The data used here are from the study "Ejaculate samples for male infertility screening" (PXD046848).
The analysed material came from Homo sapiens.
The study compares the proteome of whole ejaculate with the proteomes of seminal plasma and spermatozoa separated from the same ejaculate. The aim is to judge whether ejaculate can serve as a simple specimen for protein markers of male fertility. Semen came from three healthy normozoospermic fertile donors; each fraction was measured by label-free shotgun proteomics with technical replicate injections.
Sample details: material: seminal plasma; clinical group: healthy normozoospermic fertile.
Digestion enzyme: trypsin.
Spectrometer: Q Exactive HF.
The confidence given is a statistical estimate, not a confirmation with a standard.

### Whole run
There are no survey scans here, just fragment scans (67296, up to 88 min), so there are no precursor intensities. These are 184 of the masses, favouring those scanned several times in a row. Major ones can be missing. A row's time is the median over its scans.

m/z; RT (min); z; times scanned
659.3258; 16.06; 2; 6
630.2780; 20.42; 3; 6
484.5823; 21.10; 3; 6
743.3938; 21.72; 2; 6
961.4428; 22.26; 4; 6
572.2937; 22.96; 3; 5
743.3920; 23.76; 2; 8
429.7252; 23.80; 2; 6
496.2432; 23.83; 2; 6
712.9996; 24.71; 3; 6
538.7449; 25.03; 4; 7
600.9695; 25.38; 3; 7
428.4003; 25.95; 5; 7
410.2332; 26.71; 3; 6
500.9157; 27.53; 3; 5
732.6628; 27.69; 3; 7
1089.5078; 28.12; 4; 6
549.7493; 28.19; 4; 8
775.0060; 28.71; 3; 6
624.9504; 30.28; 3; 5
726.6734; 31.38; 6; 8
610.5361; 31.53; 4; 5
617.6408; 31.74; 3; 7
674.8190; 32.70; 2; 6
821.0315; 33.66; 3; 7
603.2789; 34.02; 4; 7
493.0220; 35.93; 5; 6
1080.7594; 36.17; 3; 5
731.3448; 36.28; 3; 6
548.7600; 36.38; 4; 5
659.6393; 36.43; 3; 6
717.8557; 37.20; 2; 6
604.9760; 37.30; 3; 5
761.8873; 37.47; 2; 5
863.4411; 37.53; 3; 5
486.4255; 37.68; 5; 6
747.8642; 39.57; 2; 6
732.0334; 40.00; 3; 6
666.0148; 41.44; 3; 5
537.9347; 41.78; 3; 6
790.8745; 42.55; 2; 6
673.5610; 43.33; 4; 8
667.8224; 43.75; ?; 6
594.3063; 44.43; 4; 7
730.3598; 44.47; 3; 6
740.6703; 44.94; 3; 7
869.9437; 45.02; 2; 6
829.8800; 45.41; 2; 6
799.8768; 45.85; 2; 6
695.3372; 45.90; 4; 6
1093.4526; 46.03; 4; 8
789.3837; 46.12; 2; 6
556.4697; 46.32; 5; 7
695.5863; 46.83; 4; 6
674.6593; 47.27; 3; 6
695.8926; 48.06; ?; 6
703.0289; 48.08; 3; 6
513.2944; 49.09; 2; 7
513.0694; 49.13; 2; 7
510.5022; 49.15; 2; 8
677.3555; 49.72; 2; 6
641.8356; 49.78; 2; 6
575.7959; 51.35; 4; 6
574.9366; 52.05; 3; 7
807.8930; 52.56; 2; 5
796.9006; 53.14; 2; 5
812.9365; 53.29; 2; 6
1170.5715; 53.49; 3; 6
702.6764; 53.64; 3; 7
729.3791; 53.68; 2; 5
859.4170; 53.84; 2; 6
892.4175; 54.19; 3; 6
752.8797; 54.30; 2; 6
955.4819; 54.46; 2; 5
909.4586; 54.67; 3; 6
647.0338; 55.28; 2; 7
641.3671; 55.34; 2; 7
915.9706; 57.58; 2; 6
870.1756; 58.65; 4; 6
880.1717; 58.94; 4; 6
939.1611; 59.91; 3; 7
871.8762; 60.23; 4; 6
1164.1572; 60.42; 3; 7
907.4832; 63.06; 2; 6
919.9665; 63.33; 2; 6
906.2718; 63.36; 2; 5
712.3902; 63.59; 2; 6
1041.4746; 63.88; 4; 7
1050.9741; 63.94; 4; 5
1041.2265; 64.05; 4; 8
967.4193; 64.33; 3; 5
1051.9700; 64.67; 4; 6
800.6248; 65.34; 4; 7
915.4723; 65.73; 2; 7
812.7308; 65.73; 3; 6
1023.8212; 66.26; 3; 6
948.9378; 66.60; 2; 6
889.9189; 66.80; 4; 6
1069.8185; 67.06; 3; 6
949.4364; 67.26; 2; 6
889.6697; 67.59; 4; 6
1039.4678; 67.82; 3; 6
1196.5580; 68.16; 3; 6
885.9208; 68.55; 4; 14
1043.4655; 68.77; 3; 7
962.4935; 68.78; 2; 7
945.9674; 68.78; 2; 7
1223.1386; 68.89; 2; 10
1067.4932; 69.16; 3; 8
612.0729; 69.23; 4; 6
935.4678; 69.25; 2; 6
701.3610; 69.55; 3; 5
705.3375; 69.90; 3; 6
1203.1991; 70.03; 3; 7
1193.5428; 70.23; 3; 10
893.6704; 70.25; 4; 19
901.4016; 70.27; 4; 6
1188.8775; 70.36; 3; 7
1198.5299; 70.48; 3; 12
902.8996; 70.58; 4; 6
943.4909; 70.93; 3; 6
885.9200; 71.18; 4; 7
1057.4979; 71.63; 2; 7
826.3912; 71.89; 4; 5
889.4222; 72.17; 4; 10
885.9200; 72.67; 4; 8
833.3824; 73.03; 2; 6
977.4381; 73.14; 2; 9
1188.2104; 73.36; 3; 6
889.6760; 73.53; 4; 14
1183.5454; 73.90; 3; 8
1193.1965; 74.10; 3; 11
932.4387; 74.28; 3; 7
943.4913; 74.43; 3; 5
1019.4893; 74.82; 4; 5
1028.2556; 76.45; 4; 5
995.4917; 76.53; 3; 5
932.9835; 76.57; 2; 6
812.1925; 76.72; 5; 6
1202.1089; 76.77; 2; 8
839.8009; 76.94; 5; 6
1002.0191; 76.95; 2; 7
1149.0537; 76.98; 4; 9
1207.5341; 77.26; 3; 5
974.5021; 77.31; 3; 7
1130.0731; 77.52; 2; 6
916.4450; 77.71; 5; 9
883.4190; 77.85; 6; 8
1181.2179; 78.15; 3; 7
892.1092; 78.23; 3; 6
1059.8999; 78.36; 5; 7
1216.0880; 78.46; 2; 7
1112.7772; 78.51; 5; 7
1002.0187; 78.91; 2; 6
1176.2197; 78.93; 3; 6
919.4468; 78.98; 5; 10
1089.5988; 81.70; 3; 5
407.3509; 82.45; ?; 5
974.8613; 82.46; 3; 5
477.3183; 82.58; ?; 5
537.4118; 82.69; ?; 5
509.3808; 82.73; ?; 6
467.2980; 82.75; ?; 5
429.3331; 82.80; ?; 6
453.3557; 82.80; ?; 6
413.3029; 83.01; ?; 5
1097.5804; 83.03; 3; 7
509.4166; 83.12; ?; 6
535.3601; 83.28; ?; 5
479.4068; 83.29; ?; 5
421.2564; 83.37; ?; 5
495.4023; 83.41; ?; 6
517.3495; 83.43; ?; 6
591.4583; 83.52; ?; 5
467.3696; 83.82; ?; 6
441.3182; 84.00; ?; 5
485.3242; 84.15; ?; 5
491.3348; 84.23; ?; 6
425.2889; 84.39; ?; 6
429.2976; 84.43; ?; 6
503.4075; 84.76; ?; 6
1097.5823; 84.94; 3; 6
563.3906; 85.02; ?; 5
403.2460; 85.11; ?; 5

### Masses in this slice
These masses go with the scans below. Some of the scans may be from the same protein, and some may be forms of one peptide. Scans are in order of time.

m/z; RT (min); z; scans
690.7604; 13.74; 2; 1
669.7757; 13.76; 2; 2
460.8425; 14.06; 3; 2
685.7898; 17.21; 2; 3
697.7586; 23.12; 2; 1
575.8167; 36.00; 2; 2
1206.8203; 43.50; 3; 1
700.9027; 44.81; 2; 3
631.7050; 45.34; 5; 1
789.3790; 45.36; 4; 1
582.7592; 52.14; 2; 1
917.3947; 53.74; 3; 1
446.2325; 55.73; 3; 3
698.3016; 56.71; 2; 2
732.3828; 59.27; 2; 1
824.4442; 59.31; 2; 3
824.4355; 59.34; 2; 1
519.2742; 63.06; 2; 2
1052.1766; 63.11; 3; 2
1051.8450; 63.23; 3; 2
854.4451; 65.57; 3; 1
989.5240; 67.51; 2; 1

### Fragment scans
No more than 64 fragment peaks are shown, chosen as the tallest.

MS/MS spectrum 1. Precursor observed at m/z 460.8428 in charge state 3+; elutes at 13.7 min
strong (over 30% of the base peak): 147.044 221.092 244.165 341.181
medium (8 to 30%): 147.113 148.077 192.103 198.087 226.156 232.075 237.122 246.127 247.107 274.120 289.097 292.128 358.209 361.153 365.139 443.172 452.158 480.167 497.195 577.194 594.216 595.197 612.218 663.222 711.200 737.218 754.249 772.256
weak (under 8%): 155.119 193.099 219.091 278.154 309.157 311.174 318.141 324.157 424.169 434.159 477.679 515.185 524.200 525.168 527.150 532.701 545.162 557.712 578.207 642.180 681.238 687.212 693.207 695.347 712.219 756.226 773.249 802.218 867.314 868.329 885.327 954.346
Ions assigned:
y1+: 147.113
y2-H2O+: 226.156
y4++: 237.122
y2+: 244.165
b2-H2O+: 247.107
b3-H2O+: 318.141
y3-NH3+: 341.181
y3+: 358.209
y7-H2O++: 434.159
y7++: 443.172
y5-H2O+: 594.216
y5-NH3+: 595.197
y5+: 612.218
y6-H2O+: 754.249
y6+: 772.256
y7-H2O+: 867.314
y7+: 885.327
Sequence: YTAC[+57.0215]LC[+57.0215]DDNPK and an aluminium ion in place of three protons (+23.958 Da), position not fixed by the fragments
How sure: 0.90

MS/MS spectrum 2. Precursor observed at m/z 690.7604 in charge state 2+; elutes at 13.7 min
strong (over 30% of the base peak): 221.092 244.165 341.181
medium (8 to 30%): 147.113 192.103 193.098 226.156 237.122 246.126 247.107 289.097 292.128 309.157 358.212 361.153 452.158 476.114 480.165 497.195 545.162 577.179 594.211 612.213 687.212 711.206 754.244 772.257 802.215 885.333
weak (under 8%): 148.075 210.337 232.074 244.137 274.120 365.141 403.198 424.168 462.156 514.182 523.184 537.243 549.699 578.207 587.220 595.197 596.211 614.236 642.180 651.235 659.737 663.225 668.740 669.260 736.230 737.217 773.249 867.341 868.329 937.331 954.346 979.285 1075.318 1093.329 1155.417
The same neutral mass as scan 1, at another charge and at about the same time. A modification may sit on another residue here, which would move the fragments between the two sites. Recurring here: scan 1's y1+, y2+, y3+, y5+, y6+ and y7+.
Ions assigned:
y1+: 147.113
y2-H2O+: 226.156
internal-AC[+57.0215]: 232.074
a2+: 237.122
y2+: 244.165
internal-C[+57.0215]L-CO: 246.126
b2-H2O+: 247.107
internal-C[+57.0215]L: 274.120
y3-NH3+: 341.181
y3+: 358.212
y4-NH3+: 480.165
y4+: 497.195
y8-H2O++: 514.182
y8++: 523.184
y9-H2O++: 549.699
y5-H2O+: 594.211
y5-NH3+: 595.197
y5+: 612.213
y6-H2O+: 754.244
y6+: 772.257
y7-H2O+: 867.341
y7+: 885.333
Sequence: YTAC[+57.0215]LC[+57.0215]DDNPK with an aluminium ion in place of three protons (+23.958 Da); the site is not settled
How sure: 0.90

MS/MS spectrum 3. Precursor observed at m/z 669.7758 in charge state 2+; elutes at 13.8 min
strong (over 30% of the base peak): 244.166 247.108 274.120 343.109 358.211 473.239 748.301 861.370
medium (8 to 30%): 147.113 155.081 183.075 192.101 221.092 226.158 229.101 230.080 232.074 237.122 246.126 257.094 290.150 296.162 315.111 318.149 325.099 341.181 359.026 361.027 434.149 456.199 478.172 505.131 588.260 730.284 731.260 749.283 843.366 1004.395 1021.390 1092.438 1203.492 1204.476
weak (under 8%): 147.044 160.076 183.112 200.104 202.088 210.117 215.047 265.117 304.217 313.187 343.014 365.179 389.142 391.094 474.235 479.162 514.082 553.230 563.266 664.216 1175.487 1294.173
Against scan 2, the neutral mass is about 41.97 Da lighter. The peaks in common include scan 2's y1+, y2+ and y3+.
Ions assigned:
y1+: 147.113
internal-T[-18.0106]A: 155.081
b2-H2O+: 229.101
internal-DN: 230.080
internal-AC[+57.0215]: 232.074
y2+: 244.166
internal-C[+57.0215]L-CO: 246.126
b2+: 247.108
internal-C[+57.0215]L: 274.120
a3+: 290.150
internal-T[-18.0106]AC[+57.0215]: 315.111
b3+: 318.149
y3-NH3+: 341.181
y3+: 358.211
internal-C[+57.0215]DD: 391.094
y4+: 473.239
b4+: 478.172
y5+: 588.260
y6-H2O+: 730.284
y6-NH3+: 731.260
y6+: 748.301
y7-H2O+: 843.366
y7+: 861.370
y8-NH3+: 1004.395
y8+: 1021.390
y9+: 1092.438
y10+: 1175.487
Sequence: YT[-18.0106]AC[+57.0215]LC[+57.0215]DDNPK
How sure: 0.90

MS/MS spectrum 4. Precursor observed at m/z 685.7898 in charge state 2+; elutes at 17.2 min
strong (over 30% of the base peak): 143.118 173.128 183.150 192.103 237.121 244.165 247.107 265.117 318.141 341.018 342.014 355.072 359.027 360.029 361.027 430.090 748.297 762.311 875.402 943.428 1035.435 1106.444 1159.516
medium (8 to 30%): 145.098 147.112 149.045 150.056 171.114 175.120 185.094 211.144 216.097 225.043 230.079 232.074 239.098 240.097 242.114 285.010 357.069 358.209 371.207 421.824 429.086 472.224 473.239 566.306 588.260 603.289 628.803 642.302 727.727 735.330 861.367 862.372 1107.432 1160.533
Against scan 2, this peptide measures about 9.94 Da lighter. Recurring here: that scan's y1+, y2+ and y3+. Shifted by that mass: scan 2's y6+ to 762.311, y7+ to 875.402.
Ions assigned:
y1+: 147.112
a2+: 237.121
y2+: 244.165
b2-H2O+: 247.107
b2+: 265.117
b3-H2O+: 318.141
y3+: 358.209
y4+: 473.239
y5+: 588.260
y6+: 762.311
y7+: 875.402
y8+: 1035.435
y9+: 1106.444
Sequence: YTAC[+57.0215]LC[+71.0371]DDNPK
How sure: 0.90

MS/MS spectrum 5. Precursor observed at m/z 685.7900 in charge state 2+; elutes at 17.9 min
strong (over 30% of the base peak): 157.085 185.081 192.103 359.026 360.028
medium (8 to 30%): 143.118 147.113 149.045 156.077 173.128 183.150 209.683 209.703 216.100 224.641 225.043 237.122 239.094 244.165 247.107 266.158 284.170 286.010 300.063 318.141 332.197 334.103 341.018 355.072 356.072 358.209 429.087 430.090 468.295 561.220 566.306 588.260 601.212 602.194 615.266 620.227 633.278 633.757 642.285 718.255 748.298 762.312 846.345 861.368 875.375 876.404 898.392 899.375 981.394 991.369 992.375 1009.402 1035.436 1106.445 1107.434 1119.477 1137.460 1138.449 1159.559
Ions assigned: -
Sequence: none found

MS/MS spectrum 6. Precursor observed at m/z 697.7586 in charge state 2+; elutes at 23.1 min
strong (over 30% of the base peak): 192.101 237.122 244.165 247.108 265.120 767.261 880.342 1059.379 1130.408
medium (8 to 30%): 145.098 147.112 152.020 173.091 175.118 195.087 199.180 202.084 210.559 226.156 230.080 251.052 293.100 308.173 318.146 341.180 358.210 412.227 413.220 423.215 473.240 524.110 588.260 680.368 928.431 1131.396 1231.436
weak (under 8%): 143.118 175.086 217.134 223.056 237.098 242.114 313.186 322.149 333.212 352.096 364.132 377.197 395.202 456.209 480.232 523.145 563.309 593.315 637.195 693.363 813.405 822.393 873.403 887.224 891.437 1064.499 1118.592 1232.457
Compared with scan 1, the neutral mass is about 14.00 Da heavier. Shared peaks include that scan's y1+, y2+ and y3+.
Ions assigned:
internal-TA-CO: 145.098
y1+: 147.112
internal-TA: 173.091
internal-DN-CO: 202.084
y2-H2O+: 226.156
internal-DN: 230.080
a2+: 237.122
y2+: 244.165
b2-H2O+: 247.108
b2+: 265.120
b3-H2O+: 318.146
y3-NH3+: 341.180
y3+: 358.210
y4-NH3+: 456.209
y4+: 473.240
y8+: 1059.379
y9+: 1130.408
y10+: 1231.436
Sequence: YTAC[+57.0215]LC[+57.0215]DDNPK with a potassium ion in place of a proton (+37.956 Da); the site is not settled
How sure: 0.90

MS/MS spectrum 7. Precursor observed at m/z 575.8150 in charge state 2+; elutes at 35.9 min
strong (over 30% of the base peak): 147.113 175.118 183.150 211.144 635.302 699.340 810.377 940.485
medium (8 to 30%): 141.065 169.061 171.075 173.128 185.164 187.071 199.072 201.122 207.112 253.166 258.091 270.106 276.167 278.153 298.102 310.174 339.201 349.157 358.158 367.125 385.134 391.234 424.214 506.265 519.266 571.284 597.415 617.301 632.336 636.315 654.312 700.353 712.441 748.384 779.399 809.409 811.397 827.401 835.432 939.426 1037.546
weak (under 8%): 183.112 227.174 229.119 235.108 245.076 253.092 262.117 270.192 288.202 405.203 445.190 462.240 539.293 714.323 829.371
Ions assigned:
y1+: 147.113
a2+: 183.150
b2+: 211.144
internal-FN: 262.117
y2+: 310.174
internal-PLQ: 339.201
y3+: 424.214
y8-NH3++: 462.240
y9++: 519.266
y4+: 571.284
y6+: 699.340
y7-NH3+: 810.377
y7+: 827.401
y8+: 940.485
y9+: 1037.546
Sequence: IPLQGAFNYK
How sure: 0.99

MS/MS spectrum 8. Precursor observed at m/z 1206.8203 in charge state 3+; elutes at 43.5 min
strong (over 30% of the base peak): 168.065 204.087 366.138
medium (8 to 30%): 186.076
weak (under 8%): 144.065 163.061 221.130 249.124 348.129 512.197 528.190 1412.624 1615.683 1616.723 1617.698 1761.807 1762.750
Ions assigned: -
Sequence: no peptide assigned

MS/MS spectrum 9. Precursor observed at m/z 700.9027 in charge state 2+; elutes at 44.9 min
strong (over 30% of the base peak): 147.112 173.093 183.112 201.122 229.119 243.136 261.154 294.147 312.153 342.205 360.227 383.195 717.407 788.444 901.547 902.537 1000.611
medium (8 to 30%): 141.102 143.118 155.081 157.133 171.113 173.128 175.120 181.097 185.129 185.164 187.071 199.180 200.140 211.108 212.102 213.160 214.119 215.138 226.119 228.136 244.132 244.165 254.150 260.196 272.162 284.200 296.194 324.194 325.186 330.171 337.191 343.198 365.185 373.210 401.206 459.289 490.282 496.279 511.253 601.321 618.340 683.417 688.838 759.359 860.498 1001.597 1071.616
Ions assigned:
y1+: 147.112
a2+: 201.122
b2-H2O+: 211.108
b2+: 229.119
internal-VTA-H2O: 254.150
y2+: 260.196
internal-VTA: 272.162
b3-H2O+: 312.153
b3+: 330.171
a4+: 373.210
b4-H2O+: 383.195
b4+: 401.206
y4+: 490.282
y5-NH3+: 601.321
y5+: 618.340
y6+: 717.407
y7+: 788.444
y8+: 901.547
y9+: 1000.611
Sequence: EVTAVLAVQTELK
How sure: 0.99

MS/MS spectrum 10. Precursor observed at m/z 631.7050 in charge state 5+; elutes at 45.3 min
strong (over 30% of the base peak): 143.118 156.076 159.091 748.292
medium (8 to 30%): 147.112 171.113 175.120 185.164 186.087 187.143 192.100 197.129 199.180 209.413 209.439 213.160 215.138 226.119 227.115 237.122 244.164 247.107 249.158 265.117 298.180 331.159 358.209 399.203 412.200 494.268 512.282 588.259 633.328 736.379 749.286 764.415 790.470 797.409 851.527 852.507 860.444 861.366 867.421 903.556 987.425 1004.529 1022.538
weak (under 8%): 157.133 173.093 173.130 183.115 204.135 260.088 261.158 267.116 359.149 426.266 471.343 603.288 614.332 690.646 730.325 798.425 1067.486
Ions assigned:
y1+: 147.112
y4++: 237.122
y2+: 244.164
b2-H2O+: 247.107
b2+: 265.117
y3+: 358.209
y5+: 588.259
y6+: 748.292
y7+: 861.366
b18-H2O++: 1022.538
Sequence: TYLISSIPLQGAFN[+0.9840]YKYTAC[+57.0215]LC[+57.0215]DDNPK picked at isotope +1
How sure: 0.50
Alternative assignments: TYLISSIPLQGAFNYKYTAC[+57.0215]LC[+57.0215]DDNPK picked at isotope +2 [0.20]; TYLISSIPLQ[+0.9840]GAFNYKYTAC[+57.0215]LC[+57.0215]DDNPK picked at isotope +1 [0.15]

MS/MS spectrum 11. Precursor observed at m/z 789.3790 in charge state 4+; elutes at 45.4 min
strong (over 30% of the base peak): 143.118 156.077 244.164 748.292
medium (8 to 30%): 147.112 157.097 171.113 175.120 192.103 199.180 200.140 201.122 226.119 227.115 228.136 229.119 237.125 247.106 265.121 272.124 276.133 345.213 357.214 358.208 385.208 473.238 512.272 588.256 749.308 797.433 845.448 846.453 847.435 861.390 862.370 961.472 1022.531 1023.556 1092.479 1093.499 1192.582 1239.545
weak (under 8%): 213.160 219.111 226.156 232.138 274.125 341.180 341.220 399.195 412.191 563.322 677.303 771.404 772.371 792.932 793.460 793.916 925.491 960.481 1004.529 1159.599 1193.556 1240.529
Ions assigned:
y1+: 147.112
y2-H2O+: 226.156
y4++: 237.125
y2+: 244.164
b2-H2O+: 247.106
b2+: 265.121
internal-GAF: 276.133
y3-NH3+: 341.180
y3+: 358.208
internal-SSIP: 385.208
y4+: 473.238
y5+: 588.256
y6+: 748.292
y7+: 861.390
b18-H2O++: 1022.531
Sequence: TYLISSIPLQGAFN[+0.9840]YKYTAC[+57.0215]LC[+57.0215]DDNPK picked at isotope +1
How sure: 0.55
Alternative assignments: TYLISSIPLQGAFNYKYTAC[+57.0215]LC[+57.0215]DDNPK picked at isotope +2 [0.20]; TYLISSIPLQ[+0.9840]GAFNYKYTAC[+57.0215]LC[+57.0215]DDNPK picked at isotope +1 [0.15]

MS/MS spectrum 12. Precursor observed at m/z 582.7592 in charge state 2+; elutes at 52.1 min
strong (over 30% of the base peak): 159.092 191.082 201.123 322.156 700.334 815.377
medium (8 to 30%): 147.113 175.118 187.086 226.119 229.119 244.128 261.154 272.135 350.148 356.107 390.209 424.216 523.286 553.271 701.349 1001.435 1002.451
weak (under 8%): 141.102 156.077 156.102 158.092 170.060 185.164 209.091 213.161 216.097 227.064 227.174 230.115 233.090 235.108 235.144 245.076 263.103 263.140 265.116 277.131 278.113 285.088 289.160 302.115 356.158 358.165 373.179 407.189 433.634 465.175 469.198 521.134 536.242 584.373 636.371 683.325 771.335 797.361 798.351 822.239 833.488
Ions assigned:
y1-NH3+: 158.092
imm W: 159.092
y1+: 175.118
internal-TN: 216.097
internal-DF-CO: 235.108
internal-DF: 263.103
internal-YT: 265.116
y2-NH3+: 272.135
y2+: 289.160
internal-WD: 302.115
a2+: 322.156
b2+: 350.148
y3-NH3+: 373.179
y3+: 390.209
b3+: 465.175
y4-NH3+: 536.242
y4+: 553.271
y5+: 700.334
y6-H2O+: 797.361
y6-NH3+: 798.351
y6+: 815.377
y7+: 1001.435
Sequence: YWDFYTNR
How sure: 0.99

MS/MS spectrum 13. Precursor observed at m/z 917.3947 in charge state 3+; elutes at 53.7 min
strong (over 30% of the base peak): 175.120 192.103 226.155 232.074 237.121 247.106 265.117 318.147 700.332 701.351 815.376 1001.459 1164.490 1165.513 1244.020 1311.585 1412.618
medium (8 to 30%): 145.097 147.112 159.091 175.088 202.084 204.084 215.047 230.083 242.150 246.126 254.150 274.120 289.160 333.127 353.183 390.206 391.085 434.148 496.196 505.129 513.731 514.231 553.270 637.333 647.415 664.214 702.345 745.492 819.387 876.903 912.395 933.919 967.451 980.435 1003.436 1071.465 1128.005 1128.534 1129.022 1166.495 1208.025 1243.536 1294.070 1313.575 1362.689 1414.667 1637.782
Compared with scan 12, this peptide measures about 1585.66 Da heavier. The peaks in common include that scan's y1+, y2+, y3+, y4+, y5+ and y6+.
Ions assigned:
imm W: 159.091
y1+: 175.120
internal-PK: 226.155
internal-AC[+57.0215]: 232.074
a2+: 237.121
b2-H2O+: 247.106
b2+: 265.117
y2+: 289.160
b3-H2O+: 318.147
internal-TAC[+57.0215]: 333.127
y3+: 390.206
b4+: 496.196
y4+: 553.270
internal-PKTFY: 637.333
y5+: 700.332
y6+: 815.376
y12++: 819.387
y14++: 933.919
y7+: 1001.459
y16++: 1071.465
y17++: 1128.005
y8+: 1164.490
y18++: 1208.025
y19++: 1243.536
y20++: 1294.070
y9+: 1311.585
y10+: 1412.618
y12+: 1637.782
Sequence: YTAC[+57.0215]LC[+57.0215]DDNPKTFYWDFYTNR
How sure: 0.99

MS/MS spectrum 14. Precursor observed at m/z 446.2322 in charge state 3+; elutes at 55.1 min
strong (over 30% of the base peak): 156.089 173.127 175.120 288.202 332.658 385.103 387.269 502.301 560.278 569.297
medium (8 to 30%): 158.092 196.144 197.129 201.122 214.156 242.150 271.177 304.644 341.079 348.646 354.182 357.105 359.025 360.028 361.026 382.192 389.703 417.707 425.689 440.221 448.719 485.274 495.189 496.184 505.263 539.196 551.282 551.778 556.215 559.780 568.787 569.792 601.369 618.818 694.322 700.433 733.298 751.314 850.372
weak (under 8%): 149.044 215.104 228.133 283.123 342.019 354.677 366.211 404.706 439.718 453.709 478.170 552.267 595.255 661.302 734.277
Ions assigned: -
Sequence: no peptide assigned

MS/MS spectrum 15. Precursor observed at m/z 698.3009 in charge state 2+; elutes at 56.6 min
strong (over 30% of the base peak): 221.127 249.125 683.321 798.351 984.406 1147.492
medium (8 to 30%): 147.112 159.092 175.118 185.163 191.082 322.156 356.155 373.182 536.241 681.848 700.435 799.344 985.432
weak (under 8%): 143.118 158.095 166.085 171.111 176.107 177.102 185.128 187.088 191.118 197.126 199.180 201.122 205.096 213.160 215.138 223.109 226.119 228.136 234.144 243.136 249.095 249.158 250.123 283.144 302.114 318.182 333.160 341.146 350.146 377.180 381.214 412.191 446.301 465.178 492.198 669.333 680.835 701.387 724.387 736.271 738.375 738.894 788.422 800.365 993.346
Ions assigned:
y1-NH3+: 158.095
imm W: 159.092
y1+: 175.118
a2+: 221.127
b2+: 249.125
internal-WD: 302.114
y5-H2O++: 333.160
y3-NH3+: 356.155
y3+: 373.182
b3+: 412.191
internal-YWD: 465.178
y4+: 536.241
y5+: 683.321
y6+: 798.351
y7+: 984.406
y8+: 1147.492
Sequence: TFYWDFYTN[-17.0265]R
How sure: 0.75

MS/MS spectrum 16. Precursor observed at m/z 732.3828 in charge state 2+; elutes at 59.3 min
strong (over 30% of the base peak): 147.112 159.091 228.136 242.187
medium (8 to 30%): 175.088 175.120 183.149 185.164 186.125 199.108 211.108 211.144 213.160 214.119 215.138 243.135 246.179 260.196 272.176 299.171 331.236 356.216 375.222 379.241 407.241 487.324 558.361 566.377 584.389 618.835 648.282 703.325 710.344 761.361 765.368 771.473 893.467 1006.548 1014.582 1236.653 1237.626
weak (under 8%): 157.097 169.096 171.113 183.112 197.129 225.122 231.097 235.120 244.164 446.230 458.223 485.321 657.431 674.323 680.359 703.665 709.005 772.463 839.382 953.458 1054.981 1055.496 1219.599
Ions assigned:
y1+: 147.112
b2-NH3+: 211.108
b2+: 228.136
y2+: 246.179
b4+: 458.223
y10++: 618.835
y11-NH3++: 674.323
y6+: 765.368
y7+: 893.467
y8+: 1006.548
y10-NH3+: 1219.599
y10+: 1236.653
Sequence: VQTELKEC[+57.0215]MVVK
How sure: 0.99

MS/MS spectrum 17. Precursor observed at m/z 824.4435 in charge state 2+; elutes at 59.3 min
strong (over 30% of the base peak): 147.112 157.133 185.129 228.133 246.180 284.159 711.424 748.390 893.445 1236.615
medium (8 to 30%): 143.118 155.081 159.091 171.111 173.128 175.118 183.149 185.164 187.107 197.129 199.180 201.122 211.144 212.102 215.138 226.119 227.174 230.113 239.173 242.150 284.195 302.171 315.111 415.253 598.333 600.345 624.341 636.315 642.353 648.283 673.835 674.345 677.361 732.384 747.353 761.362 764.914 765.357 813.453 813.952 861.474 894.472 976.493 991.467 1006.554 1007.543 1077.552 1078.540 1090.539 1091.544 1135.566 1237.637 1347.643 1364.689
Compared with scan 16, this peptide measures about 184.12 Da heavier. The peaks in common include scan 16's y1+, y2+, y6+ and y8+. Shifted by that mass: that scan's b4+ to 642.353 (b6+ here).
Ions assigned:
y1+: 147.112
a2+: 157.133
b2+: 185.129
y2+: 246.180
b3+: 284.195
b6-H2O+: 624.341
y5+: 636.315
b6+: 642.353
y11-H2O++: 673.835
y11-NH3++: 674.345
y12++: 732.384
y6-H2O+: 747.353
y6+: 765.357
y7+: 893.445
y8+: 1006.554
y9+: 1135.566
y10+: 1236.615
y11-NH3+: 1347.643
y11+: 1364.689
Sequence: LAVQTELKEC[+57.0215]MVVK
How sure: 0.99

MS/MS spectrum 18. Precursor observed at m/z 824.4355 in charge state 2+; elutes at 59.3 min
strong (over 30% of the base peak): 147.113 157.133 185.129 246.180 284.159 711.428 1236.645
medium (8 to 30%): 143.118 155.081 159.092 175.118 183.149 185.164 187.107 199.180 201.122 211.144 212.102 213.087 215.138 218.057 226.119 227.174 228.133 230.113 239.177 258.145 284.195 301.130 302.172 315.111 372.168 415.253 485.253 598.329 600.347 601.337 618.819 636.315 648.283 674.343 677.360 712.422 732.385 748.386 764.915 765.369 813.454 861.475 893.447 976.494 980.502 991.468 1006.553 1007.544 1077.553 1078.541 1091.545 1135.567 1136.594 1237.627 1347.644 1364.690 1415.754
Same precursor as scan 17 and at about the same time. Shared peaks include that scan's y2+, y5+, y6+, y7+, y8+, y9+, y11+ and y12++.
Ions assigned:
y1+: 147.113
a2+: 157.133
b2+: 185.129
y2+: 246.180
b3+: 284.195
y10++: 618.819
y5+: 636.315
y11-NH3++: 674.343
y12++: 732.385
y6+: 765.369
y7+: 893.447
y8+: 1006.553
y9+: 1135.567
y10+: 1236.645
y11-NH3+: 1347.644
y11+: 1364.690
Sequence: LAVQTELKEC[+57.0215]MVVK
How sure: 0.90

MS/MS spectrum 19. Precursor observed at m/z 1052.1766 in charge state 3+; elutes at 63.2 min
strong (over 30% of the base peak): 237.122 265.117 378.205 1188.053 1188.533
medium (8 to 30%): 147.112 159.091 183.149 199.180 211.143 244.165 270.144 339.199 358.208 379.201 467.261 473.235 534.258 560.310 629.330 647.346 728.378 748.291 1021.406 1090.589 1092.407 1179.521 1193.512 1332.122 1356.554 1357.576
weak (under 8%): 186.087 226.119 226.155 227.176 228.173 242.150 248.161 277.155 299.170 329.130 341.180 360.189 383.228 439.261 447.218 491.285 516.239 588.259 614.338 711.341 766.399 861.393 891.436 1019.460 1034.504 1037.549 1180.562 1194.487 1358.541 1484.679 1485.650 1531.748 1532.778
Ions assigned:
y1+: 147.112
internal-IP-CO: 183.149
internal-QG: 186.087
internal-LI-CO: 199.180
internal-IP: 211.143
y2-H2O+: 226.155
internal-LI: 227.176
y4++: 237.122
internal-LQ: 242.150
y2+: 244.165
b2+: 265.117
internal-YL: 277.155
internal-LQG: 299.170
internal-PLQ: 339.199
y3-NH3+: 341.180
y3+: 358.208
b3-H2O+: 360.189
b3+: 378.205
internal-PLQGA: 467.261
y4+: 473.235
b4+: 491.285
b5-H2O+: 560.310
y5+: 588.259
b6-H2O+: 647.346
y6+: 748.291
y8+: 1021.406
y20-NH3++: 1179.521
y20++: 1188.053
b23-NH3++: 1332.122
y11+: 1356.554
Sequence: TYLISSIPLQGAFNYKYTAC[+57.0215]LC[+57.0215]DDNPK picked at isotope +2
How sure: 0.65
Alternative assignments: TYLISSIPLQGAFN[+0.9840]YKYTAC[+57.0215]LC[+57.0215]DDNPK picked at isotope +1 [0.25]; TYLISSIPLQ[+0.9840]GAFNYKYTAC[+57.0215]LC[+57.0215]DDNPK picked at isotope +1 [0.05]

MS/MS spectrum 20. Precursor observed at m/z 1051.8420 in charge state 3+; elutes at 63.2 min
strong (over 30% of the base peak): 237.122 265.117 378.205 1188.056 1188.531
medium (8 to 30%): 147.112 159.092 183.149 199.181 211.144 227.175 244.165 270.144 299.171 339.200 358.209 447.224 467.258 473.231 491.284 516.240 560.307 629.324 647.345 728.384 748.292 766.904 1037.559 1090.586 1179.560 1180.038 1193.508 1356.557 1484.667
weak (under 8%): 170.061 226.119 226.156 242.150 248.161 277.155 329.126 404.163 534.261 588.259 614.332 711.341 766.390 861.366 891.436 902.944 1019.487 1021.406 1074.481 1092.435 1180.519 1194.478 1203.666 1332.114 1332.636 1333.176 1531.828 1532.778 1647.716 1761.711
Ions assigned:
y1+: 147.112
internal-IP-CO: 183.149
internal-LI-CO: 199.181
internal-IP: 211.144
y2-H2O+: 226.156
internal-LI: 227.175
y4++: 237.122
internal-LQ: 242.150
y2+: 244.165
b2+: 265.117
internal-YL: 277.155
internal-LQG: 299.171
internal-PLQ: 339.200
y3+: 358.209
b3+: 378.205
internal-PLQGA: 467.258
y4+: 473.231
b4+: 491.284
b5-H2O+: 560.307
y5+: 588.259
internal-PLQGAF: 614.332
b6-H2O+: 647.345
y6+: 748.292
y7+: 861.366
y8+: 1021.406
y18-NH3++: 1074.481
y9+: 1092.435
y20++: 1188.056
y10+: 1193.508
b23-NH3++: 1332.114
y11+: 1356.557
y12+: 1484.667
y13+: 1647.716
Sequence: TYLISSIPLQGAFNYKYTAC[+57.0215]LC[+57.0215]DDNPK picked at isotope +1
How sure: 0.45
Alternative assignments: TYLISSIPLQGAFN[+0.9840]YKYTAC[+57.0215]LC[+57.0215]DDNPK [0.30]; TYLISSIPLQ[+0.9840]GAFNYKYTAC[+57.0215]LC[+57.0215]DDNPK [0.10]

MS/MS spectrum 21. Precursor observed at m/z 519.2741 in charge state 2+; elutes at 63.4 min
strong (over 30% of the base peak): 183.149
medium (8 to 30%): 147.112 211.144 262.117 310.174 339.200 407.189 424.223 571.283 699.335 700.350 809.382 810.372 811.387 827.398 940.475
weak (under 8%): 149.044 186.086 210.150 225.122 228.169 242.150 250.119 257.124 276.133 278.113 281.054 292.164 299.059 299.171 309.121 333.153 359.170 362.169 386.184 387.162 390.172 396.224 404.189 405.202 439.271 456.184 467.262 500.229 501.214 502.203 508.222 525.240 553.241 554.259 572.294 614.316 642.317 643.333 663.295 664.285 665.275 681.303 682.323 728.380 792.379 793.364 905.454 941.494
Relative to scan 7, this peptide measures about 113.08 Da lighter. Shared peaks include that scan's y1+, y2+, y3+, y4+, y6+, y7+ and y8+.
Ions assigned:
y1+: 147.112
a2+: 183.149
internal-QG: 186.086
b2+: 211.144
internal-LQ: 242.150
internal-QGA: 257.124
internal-FN: 262.117
internal-GAF: 276.133
internal-NY: 278.113
y2-H2O+: 292.164
internal-LQG: 299.171
y2+: 310.174
internal-AFN: 333.153
b3+: 339.200
internal-GAFN: 390.172
b4+: 396.224
internal-QGAF: 404.189
y3-NH3+: 407.189
y3+: 424.223
b5+: 467.262
y4-NH3+: 554.259
y4+: 571.283
b6+: 614.316
y5+: 642.317
y6-NH3+: 682.323
y6+: 699.335
b7+: 728.380
y7-NH3+: 810.372
y7+: 827.398
y8+: 940.475
Sequence: PLQGAFNYK
How sure: 0.99

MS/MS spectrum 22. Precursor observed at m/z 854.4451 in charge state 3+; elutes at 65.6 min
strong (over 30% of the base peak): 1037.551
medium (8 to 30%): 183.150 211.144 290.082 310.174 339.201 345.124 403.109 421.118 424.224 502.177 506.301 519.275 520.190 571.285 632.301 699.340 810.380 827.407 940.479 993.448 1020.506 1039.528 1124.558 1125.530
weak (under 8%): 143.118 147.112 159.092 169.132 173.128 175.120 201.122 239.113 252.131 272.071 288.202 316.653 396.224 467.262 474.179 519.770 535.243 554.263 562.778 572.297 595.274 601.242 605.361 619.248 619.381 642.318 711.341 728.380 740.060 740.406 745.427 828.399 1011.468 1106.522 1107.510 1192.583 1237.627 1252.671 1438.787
Against scan 7, the neutral mass is about 1410.70 Da heavier. The peaks in common include scan 7's y2+, y3+, y4+, y6+, y7+, y8+, y9+ and y9++.
Ions assigned:
y1+: 147.112
internal-IS-CO: 173.128
internal-IP-CO: 183.150
internal-IS: 201.122
internal-IP: 211.144
b2-H2O+: 272.071
b2+: 290.082
y2+: 310.174
internal-PLQ: 339.201
internal-PLQG: 396.224
b3-H2O+: 403.109
b3+: 421.118
y3+: 424.224
internal-PLQGA: 467.262
b4-H2O+: 502.177
y9++: 519.275
b4+: 520.190
y4-NH3+: 554.263
b9++: 562.778
y4+: 571.285
b5-H2O+: 601.242
b5+: 619.248
y5+: 642.318
y6+: 699.340
y7-NH3+: 810.380
y7+: 827.407
y8+: 940.479
b8-H2O+: 993.448
b8+: 1011.468
y9-NH3+: 1020.506
y9+: 1037.551
b9-H2O+: 1106.522
b9-NH3+: 1107.510
b9+: 1124.558
b10+: 1237.627
Sequence: EC[+57.0215]MVVKTYLISSIPLQGAFNYK
How sure: 0.99

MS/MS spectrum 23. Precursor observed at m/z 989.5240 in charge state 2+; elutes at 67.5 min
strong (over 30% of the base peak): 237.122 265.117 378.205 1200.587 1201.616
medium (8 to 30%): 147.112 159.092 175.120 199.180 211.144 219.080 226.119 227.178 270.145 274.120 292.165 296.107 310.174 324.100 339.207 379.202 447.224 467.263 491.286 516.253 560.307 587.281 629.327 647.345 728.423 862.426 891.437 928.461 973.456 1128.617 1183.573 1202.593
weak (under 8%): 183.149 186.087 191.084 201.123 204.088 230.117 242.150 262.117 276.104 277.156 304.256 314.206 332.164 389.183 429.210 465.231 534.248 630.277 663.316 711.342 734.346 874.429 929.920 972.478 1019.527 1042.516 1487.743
Ions assigned:
internal-IP-CO: 183.149
internal-QG: 186.087
internal-IS: 201.123
internal-IP: 211.144
a2+: 237.122
internal-LQ: 242.150
internal-FN: 262.117
b2+: 265.117
internal-YL: 277.156
y2-H2O+: 292.165
y2+: 310.174
internal-LIS: 314.206
b3+: 378.205
b4+: 491.286
b5-H2O+: 560.307
y4+: 587.281
b6-H2O+: 647.345
y5+: 734.346
y10-NH3+: 1183.573
y10+: 1200.587
y13+: 1487.743
Sequence: TYLISSIPLQGAFNYKY
How sure: 0.99

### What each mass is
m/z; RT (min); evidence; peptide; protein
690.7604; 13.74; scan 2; YTAC[+57.0215]LC[+57.0215]DDNPK plus an aluminium ion in place of three protons (+23.958 Da), site not determined; PIP
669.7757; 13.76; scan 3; YT[-18.0106]AC[+57.0215]LC[+57.0215]DDNPK; PIP
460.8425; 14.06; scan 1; YTAC[+57.0215]LC[+57.0215]DDNPK plus an aluminium ion in place of three protons (+23.958 Da), site not determined; PIP
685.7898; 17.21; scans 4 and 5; YTAC[+57.0215]LC[+71.0371]DDNPK; PIP
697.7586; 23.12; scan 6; YTAC[+57.0215]LC[+57.0215]DDNPK with a potassium ion in place of a proton (+37.956 Da); the site is not settled; PIP
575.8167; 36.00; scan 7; IPLQGAFNYK; PIP
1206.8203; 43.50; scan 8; unlabelled; -
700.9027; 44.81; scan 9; EVTAVLAVQTELK; PIP
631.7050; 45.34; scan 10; TYLISSIPLQGAFN[+0.9840]YKYTAC[+57.0215]LC[+57.0215]DDNPK picked at isotope +1 (uncertain); PIP
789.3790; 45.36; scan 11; TYLISSIPLQGAFN[+0.9840]YKYTAC[+57.0215]LC[+57.0215]DDNPK picked at isotope +1 (uncertain); PIP
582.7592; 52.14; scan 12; YWDFYTNR; PIP
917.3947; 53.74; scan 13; YTAC[+57.0215]LC[+57.0215]DDNPKTFYWDFYTNR; PIP
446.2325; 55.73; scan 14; unlabelled; -
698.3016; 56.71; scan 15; TFYWDFYTN[-17.0265]R (uncertain); PIP, if the peptide is right
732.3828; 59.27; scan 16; VQTELKEC[+57.0215]MVVK; PIP
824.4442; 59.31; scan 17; LAVQTELKEC[+57.0215]MVVK; PIP
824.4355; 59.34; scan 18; LAVQTELKEC[+57.0215]MVVK; PIP
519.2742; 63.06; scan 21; PLQGAFNYK; PIP
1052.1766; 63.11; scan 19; TYLISSIPLQGAFNYKYTAC[+57.0215]LC[+57.0215]DDNPK picked at isotope +2 (uncertain); PIP
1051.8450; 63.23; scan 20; TYLISSIPLQGAFNYKYTAC[+57.0215]LC[+57.0215]DDNPK picked at isotope +1 (modification uncertain); PIP
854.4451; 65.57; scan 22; EC[+57.0215]MVVKTYLISSIPLQGAFNYK; PIP
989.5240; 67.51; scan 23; TYLISSIPLQGAFNYKY; PIP

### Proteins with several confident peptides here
- Scans 1, 2, 3, 4, 6, 7, 9, 10, 11, 12, 13, 16, 17, 18, 19, 20, 21, 22 and 23: 11 peptides of Prolactin-inducible protein (PIP, P12273). These scans cover residues 51-106 of its 146 residues. Scan 15 may belong here too.